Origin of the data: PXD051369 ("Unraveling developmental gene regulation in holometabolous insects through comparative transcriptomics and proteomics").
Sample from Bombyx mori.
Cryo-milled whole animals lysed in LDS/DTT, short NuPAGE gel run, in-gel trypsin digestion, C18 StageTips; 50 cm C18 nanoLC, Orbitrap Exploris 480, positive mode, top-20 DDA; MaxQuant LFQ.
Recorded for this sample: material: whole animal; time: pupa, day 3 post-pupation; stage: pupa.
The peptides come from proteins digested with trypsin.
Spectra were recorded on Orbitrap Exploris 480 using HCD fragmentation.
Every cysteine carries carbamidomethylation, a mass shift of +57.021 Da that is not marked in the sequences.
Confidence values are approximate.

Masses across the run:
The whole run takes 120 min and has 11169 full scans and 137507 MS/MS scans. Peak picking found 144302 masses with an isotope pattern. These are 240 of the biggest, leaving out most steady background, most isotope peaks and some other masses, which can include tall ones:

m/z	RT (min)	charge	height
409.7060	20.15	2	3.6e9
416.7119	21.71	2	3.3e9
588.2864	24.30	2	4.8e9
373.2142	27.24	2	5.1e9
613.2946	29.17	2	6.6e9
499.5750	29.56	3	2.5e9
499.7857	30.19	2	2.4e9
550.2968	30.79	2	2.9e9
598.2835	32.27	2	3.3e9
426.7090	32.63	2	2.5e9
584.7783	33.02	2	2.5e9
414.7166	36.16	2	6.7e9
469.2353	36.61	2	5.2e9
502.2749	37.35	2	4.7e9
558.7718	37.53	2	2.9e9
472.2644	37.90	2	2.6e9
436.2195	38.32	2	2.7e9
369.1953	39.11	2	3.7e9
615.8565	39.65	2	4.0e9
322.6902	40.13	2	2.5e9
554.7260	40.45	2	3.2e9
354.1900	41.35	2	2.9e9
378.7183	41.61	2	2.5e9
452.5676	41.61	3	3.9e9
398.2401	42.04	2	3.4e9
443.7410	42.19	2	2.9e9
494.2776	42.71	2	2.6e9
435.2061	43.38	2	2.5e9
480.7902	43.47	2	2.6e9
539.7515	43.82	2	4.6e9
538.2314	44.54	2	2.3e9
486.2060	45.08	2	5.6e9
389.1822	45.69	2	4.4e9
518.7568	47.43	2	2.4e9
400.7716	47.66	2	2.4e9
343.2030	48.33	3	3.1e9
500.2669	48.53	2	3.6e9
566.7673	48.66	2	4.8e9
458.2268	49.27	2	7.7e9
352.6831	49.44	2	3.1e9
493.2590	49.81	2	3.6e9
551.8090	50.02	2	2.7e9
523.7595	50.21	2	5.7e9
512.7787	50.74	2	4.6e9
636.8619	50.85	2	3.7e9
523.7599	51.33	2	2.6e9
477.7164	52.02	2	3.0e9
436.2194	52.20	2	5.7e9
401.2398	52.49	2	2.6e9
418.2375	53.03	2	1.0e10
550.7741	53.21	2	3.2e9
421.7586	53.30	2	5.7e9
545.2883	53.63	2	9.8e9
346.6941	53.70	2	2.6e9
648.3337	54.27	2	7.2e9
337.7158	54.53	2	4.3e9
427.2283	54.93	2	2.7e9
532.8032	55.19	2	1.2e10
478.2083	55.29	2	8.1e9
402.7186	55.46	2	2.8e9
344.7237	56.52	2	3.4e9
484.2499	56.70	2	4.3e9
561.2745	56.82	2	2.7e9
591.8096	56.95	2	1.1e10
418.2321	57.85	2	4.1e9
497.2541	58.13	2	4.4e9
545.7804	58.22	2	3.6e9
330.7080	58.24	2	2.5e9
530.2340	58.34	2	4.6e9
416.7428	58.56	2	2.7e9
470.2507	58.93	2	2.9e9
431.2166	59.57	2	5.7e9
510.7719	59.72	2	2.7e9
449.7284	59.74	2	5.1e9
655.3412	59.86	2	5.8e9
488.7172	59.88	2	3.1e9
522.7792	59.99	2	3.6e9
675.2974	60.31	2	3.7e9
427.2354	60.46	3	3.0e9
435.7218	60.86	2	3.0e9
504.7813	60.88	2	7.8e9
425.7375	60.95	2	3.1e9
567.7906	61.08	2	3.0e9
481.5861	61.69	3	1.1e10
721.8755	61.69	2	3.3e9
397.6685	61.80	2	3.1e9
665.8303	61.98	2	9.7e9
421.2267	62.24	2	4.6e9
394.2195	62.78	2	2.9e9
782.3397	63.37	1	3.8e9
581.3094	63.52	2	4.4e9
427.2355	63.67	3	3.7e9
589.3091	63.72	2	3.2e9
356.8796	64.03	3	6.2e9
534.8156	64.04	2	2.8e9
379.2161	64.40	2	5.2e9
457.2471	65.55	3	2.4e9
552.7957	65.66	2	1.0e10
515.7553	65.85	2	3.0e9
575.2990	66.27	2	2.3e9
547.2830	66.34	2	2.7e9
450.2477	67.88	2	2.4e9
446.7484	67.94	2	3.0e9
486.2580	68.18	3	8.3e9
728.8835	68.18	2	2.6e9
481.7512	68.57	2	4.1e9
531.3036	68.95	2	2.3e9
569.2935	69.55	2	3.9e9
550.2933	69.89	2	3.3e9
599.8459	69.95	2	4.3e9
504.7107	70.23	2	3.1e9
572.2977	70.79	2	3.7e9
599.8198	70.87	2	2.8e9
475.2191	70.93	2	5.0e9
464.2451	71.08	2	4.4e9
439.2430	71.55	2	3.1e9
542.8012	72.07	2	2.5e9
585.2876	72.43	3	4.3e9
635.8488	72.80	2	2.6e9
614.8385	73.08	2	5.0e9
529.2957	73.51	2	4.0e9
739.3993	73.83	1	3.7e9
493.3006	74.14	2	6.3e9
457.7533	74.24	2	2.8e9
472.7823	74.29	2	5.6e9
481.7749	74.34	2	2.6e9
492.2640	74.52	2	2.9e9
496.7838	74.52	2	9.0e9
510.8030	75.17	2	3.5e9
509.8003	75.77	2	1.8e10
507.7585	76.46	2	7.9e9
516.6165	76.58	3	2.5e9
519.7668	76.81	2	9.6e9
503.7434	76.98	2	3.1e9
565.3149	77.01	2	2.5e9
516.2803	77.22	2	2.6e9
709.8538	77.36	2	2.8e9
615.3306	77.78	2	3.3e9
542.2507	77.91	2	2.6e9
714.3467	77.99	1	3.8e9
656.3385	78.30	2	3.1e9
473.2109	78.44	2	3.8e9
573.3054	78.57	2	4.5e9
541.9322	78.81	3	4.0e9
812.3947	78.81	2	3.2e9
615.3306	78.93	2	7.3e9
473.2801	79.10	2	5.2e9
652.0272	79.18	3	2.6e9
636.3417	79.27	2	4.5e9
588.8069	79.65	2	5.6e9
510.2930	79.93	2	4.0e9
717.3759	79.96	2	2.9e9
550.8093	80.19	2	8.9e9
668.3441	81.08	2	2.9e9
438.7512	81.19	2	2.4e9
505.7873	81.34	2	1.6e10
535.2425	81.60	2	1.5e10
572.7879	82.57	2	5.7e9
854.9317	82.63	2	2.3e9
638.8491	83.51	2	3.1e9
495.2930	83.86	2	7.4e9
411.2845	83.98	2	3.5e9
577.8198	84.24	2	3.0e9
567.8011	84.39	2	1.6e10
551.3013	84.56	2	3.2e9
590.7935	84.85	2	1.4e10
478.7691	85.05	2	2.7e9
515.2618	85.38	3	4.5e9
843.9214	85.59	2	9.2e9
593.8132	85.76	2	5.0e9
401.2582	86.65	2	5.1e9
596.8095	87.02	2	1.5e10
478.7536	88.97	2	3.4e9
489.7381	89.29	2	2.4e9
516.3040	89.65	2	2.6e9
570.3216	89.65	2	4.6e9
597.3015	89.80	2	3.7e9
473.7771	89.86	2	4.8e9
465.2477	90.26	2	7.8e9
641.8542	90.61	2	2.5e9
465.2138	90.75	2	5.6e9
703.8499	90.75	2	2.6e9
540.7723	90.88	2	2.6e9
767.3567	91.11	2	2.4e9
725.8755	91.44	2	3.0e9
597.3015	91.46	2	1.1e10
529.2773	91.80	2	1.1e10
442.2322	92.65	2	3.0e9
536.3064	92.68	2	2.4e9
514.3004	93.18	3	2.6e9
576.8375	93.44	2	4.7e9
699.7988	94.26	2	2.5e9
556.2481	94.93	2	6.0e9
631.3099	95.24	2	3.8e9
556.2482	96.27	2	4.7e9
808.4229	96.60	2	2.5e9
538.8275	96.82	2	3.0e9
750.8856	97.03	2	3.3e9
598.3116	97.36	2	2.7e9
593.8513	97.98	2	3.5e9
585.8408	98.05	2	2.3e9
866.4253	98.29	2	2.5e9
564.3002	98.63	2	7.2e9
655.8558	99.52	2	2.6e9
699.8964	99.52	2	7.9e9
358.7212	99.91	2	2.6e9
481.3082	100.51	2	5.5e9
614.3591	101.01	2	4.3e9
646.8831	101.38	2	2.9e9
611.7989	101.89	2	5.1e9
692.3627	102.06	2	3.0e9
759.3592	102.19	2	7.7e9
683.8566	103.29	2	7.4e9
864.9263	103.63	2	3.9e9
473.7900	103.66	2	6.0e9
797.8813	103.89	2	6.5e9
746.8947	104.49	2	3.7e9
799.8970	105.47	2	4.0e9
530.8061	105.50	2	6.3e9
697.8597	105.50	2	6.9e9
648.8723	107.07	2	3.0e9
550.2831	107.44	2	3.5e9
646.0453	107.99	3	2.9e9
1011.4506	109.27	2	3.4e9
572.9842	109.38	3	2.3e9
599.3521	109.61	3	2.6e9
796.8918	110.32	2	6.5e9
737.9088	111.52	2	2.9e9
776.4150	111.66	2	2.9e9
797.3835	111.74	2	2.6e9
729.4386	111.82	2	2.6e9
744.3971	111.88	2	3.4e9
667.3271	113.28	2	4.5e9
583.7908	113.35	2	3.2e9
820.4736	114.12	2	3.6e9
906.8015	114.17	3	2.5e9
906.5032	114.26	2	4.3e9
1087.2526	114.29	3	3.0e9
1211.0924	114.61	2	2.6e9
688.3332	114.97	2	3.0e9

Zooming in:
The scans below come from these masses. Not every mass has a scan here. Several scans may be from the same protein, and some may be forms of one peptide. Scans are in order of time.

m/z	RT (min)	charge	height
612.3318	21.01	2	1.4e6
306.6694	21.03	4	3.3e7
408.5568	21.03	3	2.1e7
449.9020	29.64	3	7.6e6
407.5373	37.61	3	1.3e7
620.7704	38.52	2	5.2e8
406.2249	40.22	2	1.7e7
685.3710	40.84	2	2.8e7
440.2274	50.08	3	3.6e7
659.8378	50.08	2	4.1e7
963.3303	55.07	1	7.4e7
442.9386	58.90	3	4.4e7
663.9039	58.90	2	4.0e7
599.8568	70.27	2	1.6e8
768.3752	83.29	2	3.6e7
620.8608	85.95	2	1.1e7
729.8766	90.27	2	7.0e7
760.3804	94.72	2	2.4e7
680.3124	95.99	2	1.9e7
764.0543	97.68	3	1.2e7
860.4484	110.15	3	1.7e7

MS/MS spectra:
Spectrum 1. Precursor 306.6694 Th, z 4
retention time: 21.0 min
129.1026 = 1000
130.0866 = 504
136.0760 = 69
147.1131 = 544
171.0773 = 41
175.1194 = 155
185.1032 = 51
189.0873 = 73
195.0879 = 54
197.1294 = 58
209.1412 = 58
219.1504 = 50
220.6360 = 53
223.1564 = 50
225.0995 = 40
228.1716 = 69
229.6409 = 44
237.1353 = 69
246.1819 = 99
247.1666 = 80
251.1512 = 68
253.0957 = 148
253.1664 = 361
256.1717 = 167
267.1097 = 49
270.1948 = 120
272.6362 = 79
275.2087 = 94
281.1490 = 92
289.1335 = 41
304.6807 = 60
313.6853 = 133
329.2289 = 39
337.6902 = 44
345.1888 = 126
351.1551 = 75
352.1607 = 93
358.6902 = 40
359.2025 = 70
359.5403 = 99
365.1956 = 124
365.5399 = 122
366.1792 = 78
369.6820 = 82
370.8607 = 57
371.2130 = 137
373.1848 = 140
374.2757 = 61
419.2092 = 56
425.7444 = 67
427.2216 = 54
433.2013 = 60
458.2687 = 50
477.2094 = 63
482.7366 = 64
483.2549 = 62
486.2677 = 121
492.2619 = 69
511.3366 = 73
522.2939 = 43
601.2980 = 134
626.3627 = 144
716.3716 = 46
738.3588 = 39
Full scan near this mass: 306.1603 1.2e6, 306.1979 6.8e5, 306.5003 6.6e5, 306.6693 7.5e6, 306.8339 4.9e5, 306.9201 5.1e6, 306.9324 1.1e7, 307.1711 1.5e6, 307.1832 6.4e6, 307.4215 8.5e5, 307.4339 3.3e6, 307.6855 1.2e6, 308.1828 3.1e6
Proposed peptides:
1. LKEHGHEFVK (very strong)
Peak identities: 147.1131 [y1], 246.1819 [y2], 197.1294 [y3(2+)], 522.2939 [y4], 716.3716 [y6], 358.6902 [y6(2+)], 427.2216 [y7(2+)], 370.8607 [y9(3+)], 129.1026 [y1-18], 130.0866 [y1-17], 228.1716 [y2-18], 482.7366 [y8-18(2+)]
Another precursor seems to contribute: LRSEIDHVKK/4 at m/z 306.93, with 270.1948 [b2], 275.2087 [y2], 374.2757 [y3], 486.2677 [b4], 511.3366 [y4], 626.3627 [y5]

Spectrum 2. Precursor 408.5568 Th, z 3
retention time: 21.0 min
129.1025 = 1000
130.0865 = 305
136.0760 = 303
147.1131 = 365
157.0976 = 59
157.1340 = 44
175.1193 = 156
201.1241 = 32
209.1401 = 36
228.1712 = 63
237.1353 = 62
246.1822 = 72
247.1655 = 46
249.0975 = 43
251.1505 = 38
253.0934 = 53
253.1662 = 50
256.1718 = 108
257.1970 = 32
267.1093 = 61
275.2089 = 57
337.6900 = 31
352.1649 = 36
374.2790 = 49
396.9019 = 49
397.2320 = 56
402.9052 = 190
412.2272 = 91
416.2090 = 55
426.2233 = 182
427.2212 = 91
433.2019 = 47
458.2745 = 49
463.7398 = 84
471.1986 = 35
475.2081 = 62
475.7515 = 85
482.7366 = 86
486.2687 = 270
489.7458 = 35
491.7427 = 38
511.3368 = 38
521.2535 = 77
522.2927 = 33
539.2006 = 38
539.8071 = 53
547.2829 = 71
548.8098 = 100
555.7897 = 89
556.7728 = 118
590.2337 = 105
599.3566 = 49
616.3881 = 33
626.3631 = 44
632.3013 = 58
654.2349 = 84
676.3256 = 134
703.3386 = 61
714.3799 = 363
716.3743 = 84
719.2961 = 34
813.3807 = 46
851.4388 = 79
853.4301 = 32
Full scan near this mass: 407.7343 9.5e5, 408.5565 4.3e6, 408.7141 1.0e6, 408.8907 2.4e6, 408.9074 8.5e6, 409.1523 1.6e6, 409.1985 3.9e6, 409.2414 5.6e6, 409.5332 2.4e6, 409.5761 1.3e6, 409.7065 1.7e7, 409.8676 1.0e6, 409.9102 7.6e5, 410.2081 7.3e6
Same neutral mass as scan 1, at another charge and at about the same time. The peaks in common include scan 1's y1, y2, y4, y6 and y7(2+).
Proposed peptides:
1. LKEHGHEFVK (very strong)
Peak identities: 147.1131 [y1], 246.1822 [y2], 522.2927 [y4], 716.3743 [y6], 853.4301 [y7], 427.2212 [y7(2+)], 491.7427 [y8(2+)], 555.7897 [y9(2+)], 416.2090 [b7(2+)], 489.7458 [b8(2+)], 129.1025 [y1-18], 130.0865 [y1-17], 228.1712 [y2-18], 482.7366 [y8-18(2+)], 471.1986 [internal GHEF]
Another precursor seems to contribute: LRSEIDHVKK/3 at m/z 408.91, with 275.2089 [y2], 374.2790 [y3], 486.2687 [b4], 511.3368 [y4], 599.3566 [b5], 626.3631 [y5], 714.3799 [b6], 851.4388 [b7]

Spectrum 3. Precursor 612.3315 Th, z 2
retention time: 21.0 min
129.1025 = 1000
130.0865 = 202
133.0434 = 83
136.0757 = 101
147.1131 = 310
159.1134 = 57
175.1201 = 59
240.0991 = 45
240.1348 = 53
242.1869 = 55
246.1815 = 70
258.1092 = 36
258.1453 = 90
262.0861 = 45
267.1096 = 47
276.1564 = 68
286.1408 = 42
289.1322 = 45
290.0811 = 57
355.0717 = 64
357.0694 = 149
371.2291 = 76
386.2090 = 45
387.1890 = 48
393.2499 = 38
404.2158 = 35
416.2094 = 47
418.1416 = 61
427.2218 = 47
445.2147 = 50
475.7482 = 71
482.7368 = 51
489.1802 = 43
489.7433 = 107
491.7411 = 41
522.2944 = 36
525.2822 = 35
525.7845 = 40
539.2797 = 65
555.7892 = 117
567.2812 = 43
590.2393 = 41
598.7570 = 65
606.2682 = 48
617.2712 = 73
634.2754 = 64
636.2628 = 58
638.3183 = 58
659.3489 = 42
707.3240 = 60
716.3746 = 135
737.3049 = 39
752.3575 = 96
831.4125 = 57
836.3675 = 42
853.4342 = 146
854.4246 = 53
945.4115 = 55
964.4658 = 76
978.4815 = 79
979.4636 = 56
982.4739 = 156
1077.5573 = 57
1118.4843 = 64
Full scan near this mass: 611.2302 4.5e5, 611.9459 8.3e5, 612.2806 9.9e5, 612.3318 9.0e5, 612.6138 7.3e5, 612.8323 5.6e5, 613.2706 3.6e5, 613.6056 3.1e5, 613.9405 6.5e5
The same neutral mass as scan 1, at another charge and at about the same time. Recurring here: that scan's y1, y2, y4, y6 and y7(2+).
Proposed peptides:
1. LKEHGHEFVK (very strong)
Peak identities: 147.1131 [y1], 246.1815 [y2], 393.2499 [y3], 522.2944 [y4], 659.3489 [y5], 716.3746 [y6], 853.4342 [y7], 427.2218 [y7(2+)], 982.4739 [y8], 491.7411 [y8(2+)], 555.7892 [y9(2+)], 242.1869 [b2], 371.2291 [b3], 831.4125 [b7], 416.2094 [b7(2+)], 978.4815 [b8], 489.7433 [b8(2+)], 1077.5573 [b9], 539.2797 [b9(2+)], 129.1025 [y1-18], 130.0865 [y1-17], 964.4658 [y8-18], 482.7368 [y8-18(2+)]
Another precursor seems to contribute: KCEQAVNDHNAYQEK/3 at m/z 611.94, with 276.1564 [y2], 289.1322 [b2], 404.2158 [y3], 567.2812 [y4], 617.2712 [b5], 638.3183 [y5], 752.3575 [y6], 945.4115 [b8], 1118.4843 [y9]

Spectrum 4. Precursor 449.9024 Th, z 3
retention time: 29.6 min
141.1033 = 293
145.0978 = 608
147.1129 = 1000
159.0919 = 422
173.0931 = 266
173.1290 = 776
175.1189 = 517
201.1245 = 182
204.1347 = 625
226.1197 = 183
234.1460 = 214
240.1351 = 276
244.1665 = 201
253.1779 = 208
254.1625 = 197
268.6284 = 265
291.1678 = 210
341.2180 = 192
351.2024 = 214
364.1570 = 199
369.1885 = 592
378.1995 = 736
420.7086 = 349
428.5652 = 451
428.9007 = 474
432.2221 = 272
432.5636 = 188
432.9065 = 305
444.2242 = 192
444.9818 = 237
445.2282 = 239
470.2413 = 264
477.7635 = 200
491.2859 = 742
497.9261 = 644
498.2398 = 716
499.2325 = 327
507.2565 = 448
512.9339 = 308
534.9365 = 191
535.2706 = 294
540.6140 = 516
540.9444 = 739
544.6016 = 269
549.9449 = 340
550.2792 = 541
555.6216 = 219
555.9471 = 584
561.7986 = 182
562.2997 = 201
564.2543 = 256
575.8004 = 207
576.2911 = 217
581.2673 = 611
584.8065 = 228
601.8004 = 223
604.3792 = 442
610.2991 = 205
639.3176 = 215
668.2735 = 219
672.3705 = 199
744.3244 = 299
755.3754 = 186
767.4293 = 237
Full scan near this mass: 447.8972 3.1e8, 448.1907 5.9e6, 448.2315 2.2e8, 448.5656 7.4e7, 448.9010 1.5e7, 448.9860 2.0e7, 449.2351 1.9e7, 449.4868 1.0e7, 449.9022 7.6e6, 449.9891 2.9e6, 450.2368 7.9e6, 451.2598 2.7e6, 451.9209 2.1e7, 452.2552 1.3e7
Proposed peptides:
1. KEGEHYIISGSK (very strong)
Peak identities: 147.1129 [y1], 234.1460 [y2], 291.1678 [y3], 378.1995 [y4], 491.2859 [y5], 767.4293 [y7], 610.2991 [y11(2+)], 581.2673 [b5], 744.3244 [b6], 240.1351 [b2-18], 364.1570 [b6-17(2+)], 444.2242 [parent-17(3+)]

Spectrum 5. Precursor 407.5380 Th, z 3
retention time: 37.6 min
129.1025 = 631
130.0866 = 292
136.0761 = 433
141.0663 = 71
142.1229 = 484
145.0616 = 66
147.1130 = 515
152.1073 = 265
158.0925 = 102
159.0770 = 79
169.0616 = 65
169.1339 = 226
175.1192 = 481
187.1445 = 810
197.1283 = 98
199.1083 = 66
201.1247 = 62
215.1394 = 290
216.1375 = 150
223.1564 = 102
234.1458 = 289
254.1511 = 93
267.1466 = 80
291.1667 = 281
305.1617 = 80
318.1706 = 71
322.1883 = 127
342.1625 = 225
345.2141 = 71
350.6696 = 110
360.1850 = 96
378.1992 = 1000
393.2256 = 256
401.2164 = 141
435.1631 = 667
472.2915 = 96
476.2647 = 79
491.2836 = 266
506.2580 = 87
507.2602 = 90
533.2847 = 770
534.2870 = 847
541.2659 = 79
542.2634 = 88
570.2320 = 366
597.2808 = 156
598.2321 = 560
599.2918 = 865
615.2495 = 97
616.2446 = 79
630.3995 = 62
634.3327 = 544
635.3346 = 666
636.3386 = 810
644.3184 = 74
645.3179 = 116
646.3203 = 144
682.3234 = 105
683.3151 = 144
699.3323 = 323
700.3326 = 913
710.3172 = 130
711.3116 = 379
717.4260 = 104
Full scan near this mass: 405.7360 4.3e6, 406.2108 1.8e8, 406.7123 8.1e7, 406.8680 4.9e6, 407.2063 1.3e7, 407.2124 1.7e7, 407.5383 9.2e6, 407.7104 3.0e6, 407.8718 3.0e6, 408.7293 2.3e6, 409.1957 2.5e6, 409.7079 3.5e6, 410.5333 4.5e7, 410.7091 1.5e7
Proposed peptides:
1. EGEHYIISGSK with an M+1 precursor (very strong)
Peak identities: 147.1130 [y1], 234.1458 [y2], 291.1667 [y3], 378.1992 [y4], 491.2836 [y5], 129.1025 [y1-18], 130.0866 [y1-17], 216.1375 [y2-18], 360.1850 [y4-18], 169.0616 [b2-18], 435.1631 [b4-18], 598.2321 [b5-18], 711.3116 [b6-18], 159.0770 [a2], 136.0761 [imm Y]

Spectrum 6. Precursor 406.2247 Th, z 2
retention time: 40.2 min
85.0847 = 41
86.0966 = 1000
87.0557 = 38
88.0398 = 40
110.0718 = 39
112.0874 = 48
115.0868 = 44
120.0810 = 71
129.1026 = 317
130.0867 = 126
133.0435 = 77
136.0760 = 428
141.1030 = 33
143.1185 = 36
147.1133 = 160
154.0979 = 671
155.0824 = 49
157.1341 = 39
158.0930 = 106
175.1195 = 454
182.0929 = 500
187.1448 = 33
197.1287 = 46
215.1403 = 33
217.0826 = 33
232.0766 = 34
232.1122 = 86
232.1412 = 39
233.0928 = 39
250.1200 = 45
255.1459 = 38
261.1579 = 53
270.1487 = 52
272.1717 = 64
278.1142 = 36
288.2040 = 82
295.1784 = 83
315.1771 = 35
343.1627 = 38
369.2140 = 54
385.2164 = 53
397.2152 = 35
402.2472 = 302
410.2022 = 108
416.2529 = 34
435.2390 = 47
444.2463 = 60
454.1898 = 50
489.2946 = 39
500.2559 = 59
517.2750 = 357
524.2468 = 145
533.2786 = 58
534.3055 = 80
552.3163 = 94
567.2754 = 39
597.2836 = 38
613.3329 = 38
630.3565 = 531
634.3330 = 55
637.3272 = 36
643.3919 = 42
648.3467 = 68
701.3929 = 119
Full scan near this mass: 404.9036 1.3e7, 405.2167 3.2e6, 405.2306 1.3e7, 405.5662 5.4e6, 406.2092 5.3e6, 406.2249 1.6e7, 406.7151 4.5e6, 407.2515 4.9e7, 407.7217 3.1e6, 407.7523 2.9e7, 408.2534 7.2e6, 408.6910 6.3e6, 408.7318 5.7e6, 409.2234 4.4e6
Proposed peptides: no reliable match

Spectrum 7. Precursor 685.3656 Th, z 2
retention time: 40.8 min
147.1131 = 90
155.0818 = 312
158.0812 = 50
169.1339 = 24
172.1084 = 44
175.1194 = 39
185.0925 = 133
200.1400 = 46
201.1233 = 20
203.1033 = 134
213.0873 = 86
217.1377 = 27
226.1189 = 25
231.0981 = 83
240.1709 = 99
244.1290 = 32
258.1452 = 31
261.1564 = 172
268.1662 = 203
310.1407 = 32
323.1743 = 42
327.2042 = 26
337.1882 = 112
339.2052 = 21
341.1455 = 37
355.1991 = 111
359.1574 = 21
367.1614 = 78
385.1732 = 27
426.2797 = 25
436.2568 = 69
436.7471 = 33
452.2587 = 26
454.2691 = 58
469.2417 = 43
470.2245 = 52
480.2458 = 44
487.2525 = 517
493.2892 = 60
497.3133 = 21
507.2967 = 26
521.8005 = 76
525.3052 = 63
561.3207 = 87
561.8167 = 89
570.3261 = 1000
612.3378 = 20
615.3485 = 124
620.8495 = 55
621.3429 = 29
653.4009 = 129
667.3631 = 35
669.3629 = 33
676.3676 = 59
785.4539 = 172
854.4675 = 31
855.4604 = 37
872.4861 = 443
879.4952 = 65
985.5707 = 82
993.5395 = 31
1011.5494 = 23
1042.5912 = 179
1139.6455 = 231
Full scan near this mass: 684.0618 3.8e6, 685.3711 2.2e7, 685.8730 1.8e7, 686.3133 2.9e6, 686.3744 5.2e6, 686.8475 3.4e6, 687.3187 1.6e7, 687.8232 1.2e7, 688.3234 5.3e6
Proposed peptides:
1. ETPGLSVAKPENK (strong)
Peak identities: 147.1131 [y1], 261.1564 [y2], 487.2525 [y4], 615.3485 [y5], 785.4539 [y7], 872.4861 [y8], 436.7471 [y8(2+)], 985.5707 [y9], 493.2892 [y9(2+)], 1042.5912 [y10], 521.8005 [y10(2+)], 1139.6455 [y11], 570.3261 [y11(2+)], 620.8495 [y12(2+)], 231.0981 [b2], 385.1732 [b4], 244.1290 [y2-17], 469.2417 [y4-18], 470.2245 [y4-17], 669.3629 [y6-17], 854.4675 [y8-18], 855.4604 [y8-17], 561.3207 [y11-18(2+)], 561.8167 [y11-17(2+)], 612.3378 [y12-17(2+)], 213.0873 [b2-18], 310.1407 [b3-18], 367.1614 [b4-18], 480.2458 [b5-18], 203.1033 [a2], 676.3676 [parent-18(2+)], 155.0818 [internal PG], 200.1400 [internal AK], 201.1233 [internal LS], 258.1452 [internal GLS], 268.1662 [internal PGL], 337.1882 [internal KPE-18], 341.1455 [internal PEN], 355.1991 [internal KPE], 454.2691 [internal PGLSV], 525.3052 [internal PGLSVA]

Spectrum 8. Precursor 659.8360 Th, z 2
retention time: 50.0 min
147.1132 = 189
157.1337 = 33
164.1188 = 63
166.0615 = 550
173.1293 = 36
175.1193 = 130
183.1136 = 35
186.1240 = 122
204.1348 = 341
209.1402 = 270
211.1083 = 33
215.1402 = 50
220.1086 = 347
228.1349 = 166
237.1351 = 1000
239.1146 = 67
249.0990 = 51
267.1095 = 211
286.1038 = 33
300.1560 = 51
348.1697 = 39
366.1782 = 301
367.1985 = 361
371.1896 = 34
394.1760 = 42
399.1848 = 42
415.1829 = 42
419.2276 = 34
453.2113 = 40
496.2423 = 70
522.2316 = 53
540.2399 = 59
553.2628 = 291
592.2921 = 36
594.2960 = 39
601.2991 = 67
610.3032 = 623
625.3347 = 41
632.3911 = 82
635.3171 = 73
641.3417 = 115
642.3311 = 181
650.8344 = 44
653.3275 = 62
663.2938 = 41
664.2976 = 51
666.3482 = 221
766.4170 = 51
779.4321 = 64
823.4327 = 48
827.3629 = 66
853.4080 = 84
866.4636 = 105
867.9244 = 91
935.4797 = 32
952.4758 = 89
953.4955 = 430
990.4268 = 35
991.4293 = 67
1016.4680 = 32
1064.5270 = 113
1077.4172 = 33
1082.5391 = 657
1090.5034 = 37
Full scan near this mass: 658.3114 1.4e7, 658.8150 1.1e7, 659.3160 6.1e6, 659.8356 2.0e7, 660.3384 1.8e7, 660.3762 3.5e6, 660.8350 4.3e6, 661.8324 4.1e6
Proposed peptides:
1. VHESSILGEYGK (very strong)
Peak identities: 147.1132 [y1], 204.1348 [y2], 367.1985 [y3], 496.2423 [y4], 553.2628 [y5], 666.3482 [y6], 779.4321 [y7], 866.4636 [y8], 953.4955 [y9], 1082.5391 [y10], 610.3032 [y11(2+)], 237.1351 [b2], 366.1782 [b3], 453.2113 [b4], 540.2399 [b5], 653.3275 [b6], 766.4170 [b7], 823.4327 [b8], 952.4758 [b9], 186.1240 [y2-18], 935.4797 [y9-18], 1064.5270 [y10-18], 601.2991 [y11-18(2+)], 348.1697 [b3-18], 522.2316 [b5-18], 635.3171 [b6-18], 209.1402 [a2], 625.3347 [a6], 650.8344 [parent-18(2+)], 239.1146 [internal HE-28], 249.0990 [internal HE-18], 267.1095 [internal HE], 300.1560 [internal LGE]

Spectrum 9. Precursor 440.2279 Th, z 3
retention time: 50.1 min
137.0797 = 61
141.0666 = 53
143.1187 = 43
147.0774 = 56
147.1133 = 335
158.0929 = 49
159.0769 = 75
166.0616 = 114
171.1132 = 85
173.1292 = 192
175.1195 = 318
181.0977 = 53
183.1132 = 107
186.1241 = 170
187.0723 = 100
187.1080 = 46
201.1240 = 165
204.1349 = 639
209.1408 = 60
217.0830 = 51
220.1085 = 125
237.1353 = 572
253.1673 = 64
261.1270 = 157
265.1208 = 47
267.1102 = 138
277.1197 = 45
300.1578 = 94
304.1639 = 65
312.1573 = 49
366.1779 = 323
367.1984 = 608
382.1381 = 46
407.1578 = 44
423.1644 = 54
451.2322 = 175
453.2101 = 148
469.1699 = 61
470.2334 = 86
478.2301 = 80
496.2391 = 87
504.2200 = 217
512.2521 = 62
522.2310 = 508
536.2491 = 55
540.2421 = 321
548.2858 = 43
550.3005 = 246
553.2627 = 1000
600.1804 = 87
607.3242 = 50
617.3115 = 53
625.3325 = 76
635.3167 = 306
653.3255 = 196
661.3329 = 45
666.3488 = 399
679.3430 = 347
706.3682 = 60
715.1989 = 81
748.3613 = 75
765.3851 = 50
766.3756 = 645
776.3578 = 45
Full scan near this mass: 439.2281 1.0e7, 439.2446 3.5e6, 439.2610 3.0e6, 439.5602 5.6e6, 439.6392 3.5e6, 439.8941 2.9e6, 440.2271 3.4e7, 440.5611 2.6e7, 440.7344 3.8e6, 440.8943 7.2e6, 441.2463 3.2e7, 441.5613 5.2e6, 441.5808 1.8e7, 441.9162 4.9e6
Same neutral mass as scan 8, at another charge and at about the same time. Recurring here: that scan's b5, b6, y1, y2, y3, y4, y5 and y6.
Proposed peptides:
1. VHESSILGEYGK (very strong)
Peak identities: 147.1133 [y1], 204.1349 [y2], 367.1984 [y3], 496.2391 [y4], 553.2627 [y5], 666.3488 [y6], 237.1353 [b2], 366.1779 [b3], 453.2101 [b4], 540.2421 [b5], 653.3255 [b6], 186.1241 [y2-18], 187.1080 [y2-17], 478.2301 [y4-18], 522.2310 [b5-18], 635.3167 [b6-18], 209.1408 [a2], 625.3325 [a6], 143.1187 [internal LG-28], 159.0769 [internal GE-28], 171.1132 [internal LG], 173.1292 [internal SI-28], 183.1132 [internal SI-18], 187.0723 [internal GE], 201.1240 [internal SI], 217.0830 [internal ES], 267.1102 [internal HE], 300.1578 [internal LGE], 407.1578 [internal GEYG]

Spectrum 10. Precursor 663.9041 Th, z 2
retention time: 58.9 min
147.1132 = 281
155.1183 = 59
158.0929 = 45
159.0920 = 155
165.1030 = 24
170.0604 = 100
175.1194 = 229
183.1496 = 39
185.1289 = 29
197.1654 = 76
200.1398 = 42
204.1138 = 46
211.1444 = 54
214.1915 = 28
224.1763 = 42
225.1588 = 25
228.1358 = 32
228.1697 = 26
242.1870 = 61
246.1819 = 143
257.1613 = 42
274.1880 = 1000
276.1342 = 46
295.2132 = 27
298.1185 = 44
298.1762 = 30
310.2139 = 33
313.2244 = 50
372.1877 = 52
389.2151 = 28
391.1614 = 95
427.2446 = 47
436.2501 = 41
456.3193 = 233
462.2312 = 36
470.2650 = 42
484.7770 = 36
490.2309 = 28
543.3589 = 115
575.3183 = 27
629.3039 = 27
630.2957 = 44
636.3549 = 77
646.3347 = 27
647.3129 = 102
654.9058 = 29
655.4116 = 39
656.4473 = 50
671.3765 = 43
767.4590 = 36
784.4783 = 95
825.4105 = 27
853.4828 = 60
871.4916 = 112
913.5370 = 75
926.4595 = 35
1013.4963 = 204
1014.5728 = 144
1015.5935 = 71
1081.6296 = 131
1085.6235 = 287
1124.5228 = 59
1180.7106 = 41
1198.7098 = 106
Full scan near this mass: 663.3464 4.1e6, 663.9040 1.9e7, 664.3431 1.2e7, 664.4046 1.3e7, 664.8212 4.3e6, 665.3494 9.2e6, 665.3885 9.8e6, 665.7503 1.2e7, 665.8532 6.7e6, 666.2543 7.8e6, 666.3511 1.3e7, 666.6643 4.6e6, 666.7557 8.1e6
Proposed peptides:
1. KLATEQISPLVK (very strong)
Peak identities: 147.1132 [y1], 246.1819 [y2], 456.3193 [y4], 913.5370 [y8], 1085.6235 [y10], 1198.7098 [y11], 242.1870 [b2], 313.2244 [b3], 671.3765 [b6], 871.4916 [b8], 436.2501 [b8(2+)], 484.7770 [b9(2+)], 1081.6296 [b10], 228.1697 [y2-18], 224.1763 [b2-18], 225.1588 [b2-17], 295.2132 [b3-18], 853.4828 [b8-18], 427.2446 [b8-18(2+)], 214.1915 [a2], 654.9058 [parent-18(2+)], 183.1496 [internal PL-28], 185.1289 [internal LA], 211.1444 [internal PL], 298.1762 [internal ISP], 310.2139 [internal PLV], 655.4116 [parent-18(2+) iso1]

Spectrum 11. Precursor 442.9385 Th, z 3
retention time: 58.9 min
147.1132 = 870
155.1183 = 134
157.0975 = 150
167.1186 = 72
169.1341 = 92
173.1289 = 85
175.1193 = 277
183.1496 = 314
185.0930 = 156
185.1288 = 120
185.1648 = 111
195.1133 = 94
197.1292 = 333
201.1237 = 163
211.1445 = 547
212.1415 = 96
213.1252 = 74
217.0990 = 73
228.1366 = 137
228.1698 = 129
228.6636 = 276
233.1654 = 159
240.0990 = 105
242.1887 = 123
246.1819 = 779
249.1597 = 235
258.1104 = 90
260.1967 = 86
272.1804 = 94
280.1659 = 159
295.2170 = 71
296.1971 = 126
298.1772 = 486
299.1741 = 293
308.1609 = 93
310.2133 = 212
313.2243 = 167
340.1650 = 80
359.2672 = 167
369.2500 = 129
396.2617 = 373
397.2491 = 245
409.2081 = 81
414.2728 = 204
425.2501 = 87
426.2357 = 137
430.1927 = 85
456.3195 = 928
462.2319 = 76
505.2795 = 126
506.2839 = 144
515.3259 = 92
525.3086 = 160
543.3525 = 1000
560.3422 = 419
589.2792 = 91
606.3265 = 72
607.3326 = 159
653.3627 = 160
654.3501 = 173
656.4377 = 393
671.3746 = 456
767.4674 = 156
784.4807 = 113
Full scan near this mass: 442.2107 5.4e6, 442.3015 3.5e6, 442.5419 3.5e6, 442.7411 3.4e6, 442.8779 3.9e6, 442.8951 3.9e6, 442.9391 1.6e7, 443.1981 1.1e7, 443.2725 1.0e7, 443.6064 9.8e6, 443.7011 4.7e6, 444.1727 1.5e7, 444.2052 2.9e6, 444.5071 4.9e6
The same neutral mass as scan 10, at another charge and at about the same time. The peaks in common include scan 10's b2, b3, b6, y1, y2 and y4.
Proposed peptides:
1. KLATEQISPLVK (very strong)
Peak identities: 147.1132 [y1], 246.1819 [y2], 359.2672 [y3], 456.3195 [y4], 228.6636 [y4(2+)], 543.3525 [y5], 272.1804 [y5(2+)], 656.4377 [y6], 242.1887 [b2], 313.2243 [b3], 414.2728 [b4], 671.3746 [b6], 228.1698 [y2-18], 767.4674 [y7-17], 295.2170 [b3-18], 296.1971 [b3-17], 396.2617 [b4-18], 397.2491 [b4-17], 525.3086 [b5-18], 653.3627 [b6-18], 654.3501 [b6-17], 157.0975 [internal SP-28], 173.1289 [internal IS-28], 183.1496 [internal PL-28], 185.0930 [internal SP], 185.1288 [internal LA], 201.1237 [internal IS], 211.1445 [internal PL], 240.0990 [internal EQ-18], 258.1104 [internal EQ], 280.1659 [internal ISP-18], 298.1772 [internal ISP], 310.2133 [internal PLV], 426.2357 [internal QISP], 430.1927 [internal ATEQ]

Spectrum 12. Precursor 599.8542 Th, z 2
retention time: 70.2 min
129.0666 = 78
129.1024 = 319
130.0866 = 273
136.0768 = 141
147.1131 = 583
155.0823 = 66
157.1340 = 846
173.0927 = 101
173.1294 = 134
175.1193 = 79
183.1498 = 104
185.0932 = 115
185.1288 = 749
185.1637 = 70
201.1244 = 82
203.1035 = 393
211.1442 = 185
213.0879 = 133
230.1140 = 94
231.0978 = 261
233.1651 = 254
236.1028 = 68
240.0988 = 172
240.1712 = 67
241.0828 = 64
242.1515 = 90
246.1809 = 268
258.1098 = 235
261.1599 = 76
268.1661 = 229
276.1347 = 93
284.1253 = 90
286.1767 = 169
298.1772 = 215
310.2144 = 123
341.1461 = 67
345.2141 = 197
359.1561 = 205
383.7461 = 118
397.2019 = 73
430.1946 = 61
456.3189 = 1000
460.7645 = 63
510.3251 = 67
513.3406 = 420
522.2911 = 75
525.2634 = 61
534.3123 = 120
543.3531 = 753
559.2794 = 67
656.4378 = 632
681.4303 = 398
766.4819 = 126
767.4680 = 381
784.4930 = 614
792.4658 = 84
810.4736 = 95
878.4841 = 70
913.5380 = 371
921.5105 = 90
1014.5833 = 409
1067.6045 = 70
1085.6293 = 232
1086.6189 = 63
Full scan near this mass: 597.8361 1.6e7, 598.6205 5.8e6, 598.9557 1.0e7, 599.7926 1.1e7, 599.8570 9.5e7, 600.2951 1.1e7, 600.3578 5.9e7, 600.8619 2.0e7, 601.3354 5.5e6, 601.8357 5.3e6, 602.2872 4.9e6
Against scan 10, this peptide measures about 128.10 Da lighter. Shared peaks include scan 10's y1, y2, y4, y8 and y10. Moved by the same mass: that scan's b3 to 185.1288 (b2 here).
Proposed peptides:
1. LATEQISPLVK (very strong)
Peak identities: 147.1131 [y1], 246.1809 [y2], 456.3189 [y4], 543.3531 [y5], 656.4378 [y6], 784.4930 [y7], 913.5380 [y8], 1014.5833 [y9], 1085.6293 [y10], 185.1288 [b2], 286.1767 [b3], 129.1024 [y1-18], 130.0866 [y1-17], 766.4819 [y7-18], 767.4680 [y7-17], 383.7461 [y7-18(2+)], 1067.6045 [y10-18], 534.3123 [y10-18(2+)], 268.1661 [b3-18], 525.2634 [b5-18], 157.1340 [a2], 155.0823 [internal AT-18], 173.0927 [internal AT], 173.1294 [internal IS-28], 183.1498 [internal PL-28], 185.0932 [internal SP], 201.1244 [internal IS], 203.1035 [internal TE-28], 211.1442 [internal PL], 213.0879 [internal TE-18], 230.1140 [internal EQ-28], 231.0978 [internal TE], 240.0988 [internal EQ-18], 242.1515 [internal QI], 258.1098 [internal EQ], 298.1772 [internal ISP], 310.2144 [internal PLV], 341.1461 [internal TEQ-18], 359.1561 [internal TEQ], 430.1946 [internal ATEQ]

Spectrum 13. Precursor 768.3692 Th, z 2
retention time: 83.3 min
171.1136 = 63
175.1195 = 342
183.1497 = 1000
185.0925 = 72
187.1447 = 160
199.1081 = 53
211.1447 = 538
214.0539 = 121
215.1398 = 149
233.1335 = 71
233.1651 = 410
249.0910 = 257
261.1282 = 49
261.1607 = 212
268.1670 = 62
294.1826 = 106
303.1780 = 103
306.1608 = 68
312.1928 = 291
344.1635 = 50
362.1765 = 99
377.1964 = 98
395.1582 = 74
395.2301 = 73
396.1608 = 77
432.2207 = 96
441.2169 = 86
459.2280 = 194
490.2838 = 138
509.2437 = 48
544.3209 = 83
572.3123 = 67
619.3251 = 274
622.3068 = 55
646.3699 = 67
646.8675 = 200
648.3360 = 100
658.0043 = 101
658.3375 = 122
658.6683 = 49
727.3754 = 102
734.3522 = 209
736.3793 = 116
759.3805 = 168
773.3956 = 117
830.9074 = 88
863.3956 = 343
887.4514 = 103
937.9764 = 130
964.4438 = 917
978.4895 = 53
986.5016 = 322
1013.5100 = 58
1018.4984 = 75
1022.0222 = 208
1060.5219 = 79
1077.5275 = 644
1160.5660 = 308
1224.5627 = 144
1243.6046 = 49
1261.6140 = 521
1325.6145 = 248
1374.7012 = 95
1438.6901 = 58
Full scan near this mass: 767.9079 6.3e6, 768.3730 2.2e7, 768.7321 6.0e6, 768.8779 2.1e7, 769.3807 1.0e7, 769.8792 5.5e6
Proposed peptides:
1. PLTM[+15.9949]LTEDELAMR (strong)
Peak identities: 175.1195 [y1], 306.1608 [y2], 377.1964 [y3], 490.2838 [y4], 619.3251 [y5], 734.3522 [y6], 863.3956 [y7], 964.4438 [y8], 1077.5275 [y9], 1224.5627 [y10], 1325.6145 [y11], 1438.6901 [y12], 211.1447 [b2], 312.1928 [b3], 459.2280 [b4], 572.3123 [b5], 1160.5660 [y10-64], 1261.6140 [y11-64], 1374.7012 [y12-64], 294.1826 [b3-18], 395.2301 [b4-64], 441.2169 [b4-18], 183.1497 [a2], 544.3209 [a5], 736.3793 [parent-64(2+)], 187.1447 [internal LT-28], 215.1398 [internal LT], 233.1335 [internal M[+15.9949]L-28], 249.0910 [internal TM[+15.9949]], 261.1282 [internal M[+15.9949]L], 344.1635 [internal LTM[+15.9949]-18], 362.1765 [internal LTM[+15.9949]]

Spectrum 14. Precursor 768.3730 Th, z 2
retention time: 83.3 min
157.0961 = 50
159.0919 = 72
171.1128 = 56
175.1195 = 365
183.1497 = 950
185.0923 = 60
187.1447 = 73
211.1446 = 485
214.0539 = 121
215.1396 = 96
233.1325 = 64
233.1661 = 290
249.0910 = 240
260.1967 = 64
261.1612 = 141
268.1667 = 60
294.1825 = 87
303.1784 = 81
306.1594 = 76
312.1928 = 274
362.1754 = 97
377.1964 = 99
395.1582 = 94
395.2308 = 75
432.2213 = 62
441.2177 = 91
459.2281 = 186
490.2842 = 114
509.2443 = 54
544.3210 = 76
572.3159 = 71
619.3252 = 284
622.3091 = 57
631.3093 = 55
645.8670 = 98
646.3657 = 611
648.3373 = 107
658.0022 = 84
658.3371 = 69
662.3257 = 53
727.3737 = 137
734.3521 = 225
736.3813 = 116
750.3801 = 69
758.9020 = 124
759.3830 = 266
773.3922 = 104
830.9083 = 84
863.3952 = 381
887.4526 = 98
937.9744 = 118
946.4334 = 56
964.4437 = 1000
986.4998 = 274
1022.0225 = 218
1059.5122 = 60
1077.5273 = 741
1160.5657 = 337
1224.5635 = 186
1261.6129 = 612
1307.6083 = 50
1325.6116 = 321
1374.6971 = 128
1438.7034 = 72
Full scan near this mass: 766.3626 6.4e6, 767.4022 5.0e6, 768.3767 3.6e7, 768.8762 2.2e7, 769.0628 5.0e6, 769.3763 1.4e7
Same precursor as scan 13 and at about the same time. Recurring here: scan 13's y5, y6, y7, y8, y9, y10, y11 and y12.
Proposed peptides:
1. PLTM[+15.9949]LTEDELAMR (very strong)
Peak identities: 175.1195 [y1], 306.1594 [y2], 377.1964 [y3], 490.2842 [y4], 619.3252 [y5], 734.3521 [y6], 863.3952 [y7], 964.4437 [y8], 1077.5273 [y9], 1224.5635 [y10], 1325.6116 [y11], 1438.7034 [y12], 211.1446 [b2], 312.1928 [b3], 459.2281 [b4], 572.3159 [b5], 946.4334 [y8-18], 1059.5122 [y9-18], 1160.5657 [y10-64], 1261.6129 [y11-64], 1307.6083 [y11-18], 1374.6971 [y12-64], 294.1825 [b3-18], 395.2308 [b4-64], 441.2177 [b4-18], 183.1497 [a2], 544.3210 [a5], 736.3813 [parent-64(2+)], 187.1447 [internal LT-28], 215.1396 [internal LT], 249.0910 [internal TM[+15.9949]], 362.1754 [internal LTM[+15.9949]]

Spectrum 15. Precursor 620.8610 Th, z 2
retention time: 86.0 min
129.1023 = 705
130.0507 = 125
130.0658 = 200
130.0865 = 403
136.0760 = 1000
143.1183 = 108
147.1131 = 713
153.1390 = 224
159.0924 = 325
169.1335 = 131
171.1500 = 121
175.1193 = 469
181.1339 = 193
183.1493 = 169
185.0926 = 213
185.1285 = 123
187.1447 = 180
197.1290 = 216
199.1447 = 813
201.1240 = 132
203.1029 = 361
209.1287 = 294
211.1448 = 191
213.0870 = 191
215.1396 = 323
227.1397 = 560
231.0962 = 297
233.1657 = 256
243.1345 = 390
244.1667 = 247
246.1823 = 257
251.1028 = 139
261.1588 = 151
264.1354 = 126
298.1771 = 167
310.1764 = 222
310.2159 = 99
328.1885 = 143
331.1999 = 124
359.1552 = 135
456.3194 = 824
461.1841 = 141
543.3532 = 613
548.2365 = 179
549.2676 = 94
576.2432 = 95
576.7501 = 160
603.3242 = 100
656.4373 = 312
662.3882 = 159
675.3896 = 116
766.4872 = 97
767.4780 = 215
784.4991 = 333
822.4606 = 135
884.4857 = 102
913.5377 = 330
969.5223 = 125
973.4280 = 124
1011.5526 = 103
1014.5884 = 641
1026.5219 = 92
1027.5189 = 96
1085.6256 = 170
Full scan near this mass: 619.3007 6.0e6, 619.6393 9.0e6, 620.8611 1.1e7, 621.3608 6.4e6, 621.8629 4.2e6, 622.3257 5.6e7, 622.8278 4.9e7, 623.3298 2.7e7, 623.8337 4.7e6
Compared with scan 12, this peptide measures about 42.01 Da heavier. Recurring here: scan 12's y2, y4, y5, y6, y7, y8, y9 and y10. Shifted by that mass: that scan's b2 to 227.1397, b3 to 328.1885.
Proposed peptides:
1. [+42.0106]-LATEQISPLVK (strong)
Peak identities: 147.1131 [y1], 246.1823 [y2], 456.3194 [y4], 543.3532 [y5], 656.4373 [y6], 784.4991 [y7], 913.5377 [y8], 1014.5884 [y9], 1085.6256 [y10], 227.1397 [b2], 328.1885 [b3], 129.1023 [y1-18], 130.0865 [y1-17], 766.4872 [y7-18], 209.1287 [b2-18], 310.1764 [b3-18], 199.1447 [a2], 183.1493 [internal PL-28], 185.0926 [internal SP], 201.1240 [internal IS], 211.1448 [internal PL], 298.1771 [internal ISP], 310.2159 [internal PLV], 359.1552 [internal TEQ]

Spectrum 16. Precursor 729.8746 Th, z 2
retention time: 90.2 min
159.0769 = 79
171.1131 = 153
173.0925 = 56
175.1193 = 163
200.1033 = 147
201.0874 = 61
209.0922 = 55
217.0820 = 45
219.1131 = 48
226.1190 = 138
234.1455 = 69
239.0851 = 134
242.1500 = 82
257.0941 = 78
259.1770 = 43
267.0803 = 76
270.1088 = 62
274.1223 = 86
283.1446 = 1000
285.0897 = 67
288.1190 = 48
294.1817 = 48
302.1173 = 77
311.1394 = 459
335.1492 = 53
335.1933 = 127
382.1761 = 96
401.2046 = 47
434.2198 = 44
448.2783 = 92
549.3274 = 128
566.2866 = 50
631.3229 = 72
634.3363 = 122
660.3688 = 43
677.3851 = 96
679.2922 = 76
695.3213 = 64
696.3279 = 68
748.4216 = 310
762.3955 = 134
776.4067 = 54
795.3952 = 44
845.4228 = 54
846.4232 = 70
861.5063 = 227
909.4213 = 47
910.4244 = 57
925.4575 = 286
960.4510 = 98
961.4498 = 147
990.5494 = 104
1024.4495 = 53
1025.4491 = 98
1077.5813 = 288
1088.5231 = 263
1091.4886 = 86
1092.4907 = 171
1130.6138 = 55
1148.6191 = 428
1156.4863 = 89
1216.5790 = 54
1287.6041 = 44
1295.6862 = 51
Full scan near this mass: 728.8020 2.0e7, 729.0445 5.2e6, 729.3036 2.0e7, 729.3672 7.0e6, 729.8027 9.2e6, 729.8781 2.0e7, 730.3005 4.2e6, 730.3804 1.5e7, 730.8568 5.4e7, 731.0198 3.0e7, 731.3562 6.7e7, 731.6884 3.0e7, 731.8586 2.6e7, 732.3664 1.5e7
Proposed peptides:
1. YFASEIAQTLTSK (strong)
Peak identities: 234.1455 [y2], 335.1933 [y3], 448.2783 [y4], 549.3274 [y5], 677.3851 [y6], 748.4216 [y7], 861.5063 [y8], 990.5494 [y9], 1077.5813 [y10], 1148.6191 [y11], 1295.6862 [y12], 311.1394 [b2], 382.1761 [b3], 910.4244 [b8], 1130.6138 [y11-18], 283.1446 [a2], 159.0769 [internal AS], 200.1033 [internal AQ], 217.0820 [internal SE], 219.1131 [internal FA], 270.1088 [internal ASE-18], 288.1190 [internal ASE], 401.2046 [internal ASEI]

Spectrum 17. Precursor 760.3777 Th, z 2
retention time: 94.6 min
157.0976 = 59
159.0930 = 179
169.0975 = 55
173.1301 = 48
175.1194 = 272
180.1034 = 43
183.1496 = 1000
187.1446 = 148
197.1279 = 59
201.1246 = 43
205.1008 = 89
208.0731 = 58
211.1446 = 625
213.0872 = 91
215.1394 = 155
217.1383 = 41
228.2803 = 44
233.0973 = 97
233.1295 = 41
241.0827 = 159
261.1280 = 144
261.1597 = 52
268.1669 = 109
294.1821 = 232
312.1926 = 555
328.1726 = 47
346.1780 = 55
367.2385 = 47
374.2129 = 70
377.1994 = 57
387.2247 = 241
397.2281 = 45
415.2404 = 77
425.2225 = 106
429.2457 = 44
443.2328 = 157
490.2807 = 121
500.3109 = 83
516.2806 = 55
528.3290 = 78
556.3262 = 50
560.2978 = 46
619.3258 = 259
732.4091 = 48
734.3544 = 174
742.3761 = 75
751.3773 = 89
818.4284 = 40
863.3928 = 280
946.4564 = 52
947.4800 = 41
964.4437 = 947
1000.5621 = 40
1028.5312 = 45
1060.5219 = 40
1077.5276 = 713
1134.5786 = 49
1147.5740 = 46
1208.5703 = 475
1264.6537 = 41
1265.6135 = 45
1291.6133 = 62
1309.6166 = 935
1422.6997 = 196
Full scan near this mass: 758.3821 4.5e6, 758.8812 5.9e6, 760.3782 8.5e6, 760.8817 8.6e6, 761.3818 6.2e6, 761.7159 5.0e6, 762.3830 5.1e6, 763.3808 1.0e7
Against scan 13, the neutral mass is about 15.98 Da lighter. Shared peaks include that scan's y1, y3, y4, y5, y6, y7, y8 and y9. Moved by the same mass: scan 13's y10 to 1208.5703, y11 to 1309.6166, y12 to 1422.6997.
Proposed peptides:
1. PLTMLTEDELAMR (very strong)
Peak identities: 175.1194 [y1], 377.1994 [y3], 490.2807 [y4], 619.3258 [y5], 734.3544 [y6], 863.3928 [y7], 964.4437 [y8], 1077.5276 [y9], 1208.5703 [y10], 1309.6166 [y11], 1422.6997 [y12], 211.1446 [b2], 312.1926 [b3], 443.2328 [b4], 1291.6133 [y11-18], 294.1821 [b3-18], 425.2225 [b4-18], 183.1496 [a2], 415.2404 [a4], 751.3773 [parent-18(2+)], 187.1446 [internal LT-28], 197.1279 [internal LT-18], 205.1008 [internal TM-28], 215.1394 [internal LT], 233.0973 [internal TM], 328.1726 [internal LTM-18], 346.1780 [internal LTM]

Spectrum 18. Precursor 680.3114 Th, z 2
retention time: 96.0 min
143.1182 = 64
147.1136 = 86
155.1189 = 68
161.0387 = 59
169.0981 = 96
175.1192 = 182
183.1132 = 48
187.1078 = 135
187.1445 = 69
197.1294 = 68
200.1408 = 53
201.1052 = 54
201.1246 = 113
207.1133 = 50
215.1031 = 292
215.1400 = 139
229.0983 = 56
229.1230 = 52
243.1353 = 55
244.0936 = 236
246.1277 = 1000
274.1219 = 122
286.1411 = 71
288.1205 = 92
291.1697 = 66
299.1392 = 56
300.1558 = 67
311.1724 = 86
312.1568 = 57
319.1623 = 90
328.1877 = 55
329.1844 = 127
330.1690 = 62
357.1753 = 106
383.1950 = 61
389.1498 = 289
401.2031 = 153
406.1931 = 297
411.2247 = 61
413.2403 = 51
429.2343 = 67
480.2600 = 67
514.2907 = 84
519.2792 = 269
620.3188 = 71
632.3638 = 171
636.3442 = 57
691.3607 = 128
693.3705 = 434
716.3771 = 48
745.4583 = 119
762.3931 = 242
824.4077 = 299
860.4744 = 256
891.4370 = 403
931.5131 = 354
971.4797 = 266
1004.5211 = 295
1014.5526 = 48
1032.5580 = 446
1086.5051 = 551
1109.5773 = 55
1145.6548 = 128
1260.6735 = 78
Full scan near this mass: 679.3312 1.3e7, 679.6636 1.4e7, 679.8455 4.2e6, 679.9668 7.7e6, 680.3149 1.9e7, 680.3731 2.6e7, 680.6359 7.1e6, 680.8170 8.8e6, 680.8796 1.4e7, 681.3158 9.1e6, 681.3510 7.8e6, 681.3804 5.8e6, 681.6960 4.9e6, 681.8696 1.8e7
Proposed peptides:
1. CIDFMGGVGFTR (very strong)
Peak identities: 175.1192 [y1], 480.2600 [y4], 636.3442 [y6], 693.3705 [y7], 824.4077 [y8], 971.4797 [y9], 1086.5051 [y10], 274.1219 [b2], 389.1498 [b3], 246.1277 [a2]
Another precursor seems to contribute: VDITADIILSGDK/2 at m/z 680.37, with 147.1136 [y1], 215.1031 [b2], 319.1623 [y3], 328.1877 [b3], 406.1931 [y4], 429.2343 [b4], 519.2792 [y5], 632.3638 [y6], 860.4744 [y8], 931.5131 [y9], 1032.5580 [y10], 1260.6735 [y12]

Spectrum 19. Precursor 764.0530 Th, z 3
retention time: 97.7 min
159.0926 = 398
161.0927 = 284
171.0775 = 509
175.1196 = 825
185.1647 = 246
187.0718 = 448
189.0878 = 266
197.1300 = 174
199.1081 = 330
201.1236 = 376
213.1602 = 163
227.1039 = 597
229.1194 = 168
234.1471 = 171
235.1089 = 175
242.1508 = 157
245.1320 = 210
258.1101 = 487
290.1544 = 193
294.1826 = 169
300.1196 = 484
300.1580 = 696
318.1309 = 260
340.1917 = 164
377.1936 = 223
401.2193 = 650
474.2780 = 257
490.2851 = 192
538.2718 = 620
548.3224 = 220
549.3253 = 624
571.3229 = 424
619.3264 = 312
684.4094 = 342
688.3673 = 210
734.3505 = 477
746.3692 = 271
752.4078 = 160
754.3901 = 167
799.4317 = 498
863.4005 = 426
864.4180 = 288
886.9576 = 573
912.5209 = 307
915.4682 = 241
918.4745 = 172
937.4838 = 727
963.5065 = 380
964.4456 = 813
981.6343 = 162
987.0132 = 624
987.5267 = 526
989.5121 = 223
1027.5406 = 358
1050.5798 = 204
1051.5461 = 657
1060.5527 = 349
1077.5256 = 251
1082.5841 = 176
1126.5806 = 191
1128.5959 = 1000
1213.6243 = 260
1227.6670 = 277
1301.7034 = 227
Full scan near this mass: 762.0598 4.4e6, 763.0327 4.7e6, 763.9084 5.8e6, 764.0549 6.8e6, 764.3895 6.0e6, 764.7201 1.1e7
Against scan 17, the neutral mass is about 770.40 Da heavier. The peaks in common include that scan's y1, y3, y4, y5, y6, y7, y8 and y9. Shifted by that mass: that scan's b3 to 1082.5841 (b10 here), b4 to 1213.6243 (b11 here).
Proposed peptides:
1. STEVTPRPLTMLTEDELAMR (very strong)
Peak identities: 175.1196 [y1], 377.1936 [y3], 490.2851 [y4], 619.3264 [y5], 734.3505 [y6], 863.4005 [y7], 964.4456 [y8], 1077.5256 [y9], 886.9576 [y15(2+)], 937.4838 [y16(2+)], 987.0132 [y17(2+)], 1051.5461 [y18(2+)], 189.0878 [b2], 318.1309 [b3], 1082.5841 [b10], 1213.6243 [b11], 171.0775 [b2-18], 300.1196 [b3-18], 161.0927 [a2]

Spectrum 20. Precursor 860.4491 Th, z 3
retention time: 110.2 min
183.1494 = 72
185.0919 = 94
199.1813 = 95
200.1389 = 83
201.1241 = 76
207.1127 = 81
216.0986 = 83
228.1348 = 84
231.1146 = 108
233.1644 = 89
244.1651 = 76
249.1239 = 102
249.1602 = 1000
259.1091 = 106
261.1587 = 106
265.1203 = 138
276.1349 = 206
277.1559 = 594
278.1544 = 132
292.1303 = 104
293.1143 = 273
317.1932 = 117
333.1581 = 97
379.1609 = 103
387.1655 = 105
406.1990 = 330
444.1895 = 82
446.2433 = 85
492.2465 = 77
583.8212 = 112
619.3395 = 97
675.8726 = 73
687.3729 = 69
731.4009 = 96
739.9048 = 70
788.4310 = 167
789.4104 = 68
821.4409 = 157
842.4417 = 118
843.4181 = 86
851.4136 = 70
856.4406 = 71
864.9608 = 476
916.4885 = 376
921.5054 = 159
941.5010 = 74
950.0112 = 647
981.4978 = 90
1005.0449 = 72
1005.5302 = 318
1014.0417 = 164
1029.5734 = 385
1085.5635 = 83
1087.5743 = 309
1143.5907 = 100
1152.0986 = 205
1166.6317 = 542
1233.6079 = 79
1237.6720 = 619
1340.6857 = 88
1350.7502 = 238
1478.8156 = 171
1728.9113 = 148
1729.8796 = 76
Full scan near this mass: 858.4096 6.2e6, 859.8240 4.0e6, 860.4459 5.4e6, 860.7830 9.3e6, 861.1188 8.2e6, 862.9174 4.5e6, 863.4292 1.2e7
Proposed peptides:
1. IYEFQGISYQIAHLQTQLEAAR (very strong)
Peak identities: 317.1932 [y3], 446.2433 [y4], 687.3729 [y6], 788.4310 [y7], 916.4885 [y8], 1029.5734 [y9], 1166.6317 [y10], 583.8212 [y10(2+)], 1237.6720 [y11], 619.3395 [y11(2+)], 1350.7502 [y12], 675.8726 [y12(2+)], 1478.8156 [y13], 739.9048 [y13(2+)], 821.4409 [y14(2+)], 1728.9113 [y15], 864.9608 [y15(2+)], 921.5054 [y16(2+)], 950.0112 [y17(2+)], 1014.0417 [y18(2+)], 1087.5743 [y19(2+)], 1152.0986 [y20(2+)], 277.1559 [b2], 406.1990 [b3], 731.4009 [y13-17(2+)], 856.4406 [y15-17(2+)], 941.5010 [y17-17(2+)], 1005.0449 [y18-18(2+)], 1005.5302 [y18-17(2+)], 1143.5907 [y20-17(2+)], 249.1602 [a2], 201.1241 [internal IS], 265.1203 [internal YE-28], 276.1349 [internal FQ], 292.1303 [internal YQ], 293.1143 [internal YE], 333.1581 [internal FQG], 379.1609 [internal SYQ], 492.2465 [internal ISYQ]

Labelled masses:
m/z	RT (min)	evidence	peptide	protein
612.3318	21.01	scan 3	LKEHGHEFVK	acade
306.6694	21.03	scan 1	LKEHGHEFVK	acade
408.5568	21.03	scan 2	LKEHGHEFVK	acade
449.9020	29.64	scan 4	KEGEHYIISGSK	acade
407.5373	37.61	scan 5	EGEHYIISGSK with an M+1 precursor	acade
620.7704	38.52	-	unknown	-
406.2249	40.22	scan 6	unknown	-
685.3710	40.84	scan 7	ETPGLSVAKPENK	acade
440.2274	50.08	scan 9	VHESSILGEYGK	acade
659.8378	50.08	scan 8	VHESSILGEYGK	acade
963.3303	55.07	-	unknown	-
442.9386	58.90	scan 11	KLATEQISPLVK	acade
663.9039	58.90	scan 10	KLATEQISPLVK	acade
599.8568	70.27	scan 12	LATEQISPLVK	acade
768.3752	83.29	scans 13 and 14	PLTM[+15.9949]LTEDELAMR	acade
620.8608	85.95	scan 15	[+42.0106]-LATEQISPLVK	acade
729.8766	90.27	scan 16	YFASEIAQTLTSK	acade
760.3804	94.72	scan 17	PLTMLTEDELAMR	acade
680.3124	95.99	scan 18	CIDFMGGVGFTR	acade
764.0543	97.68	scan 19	STEVTPRPLTMLTEDELAMR	acade
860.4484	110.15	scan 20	IYEFQGISYQIAHLQTQLEAAR	acade

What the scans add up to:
- Scans 1, 2, 3, 4, 5, 7, 8, 9, 10, 11, 12, 13, 14, 15, 16, 17, 18, 19 and 20: 12 peptides of Short/branched chain specific acyl-CoA dehydrogenase, mitochondrial (acade, Q19P04). These scans cover residues 34-53, 58-69, 182-193, 228-240, 258-269, 314-335, 344-353 and 360-384 of its 422 residues.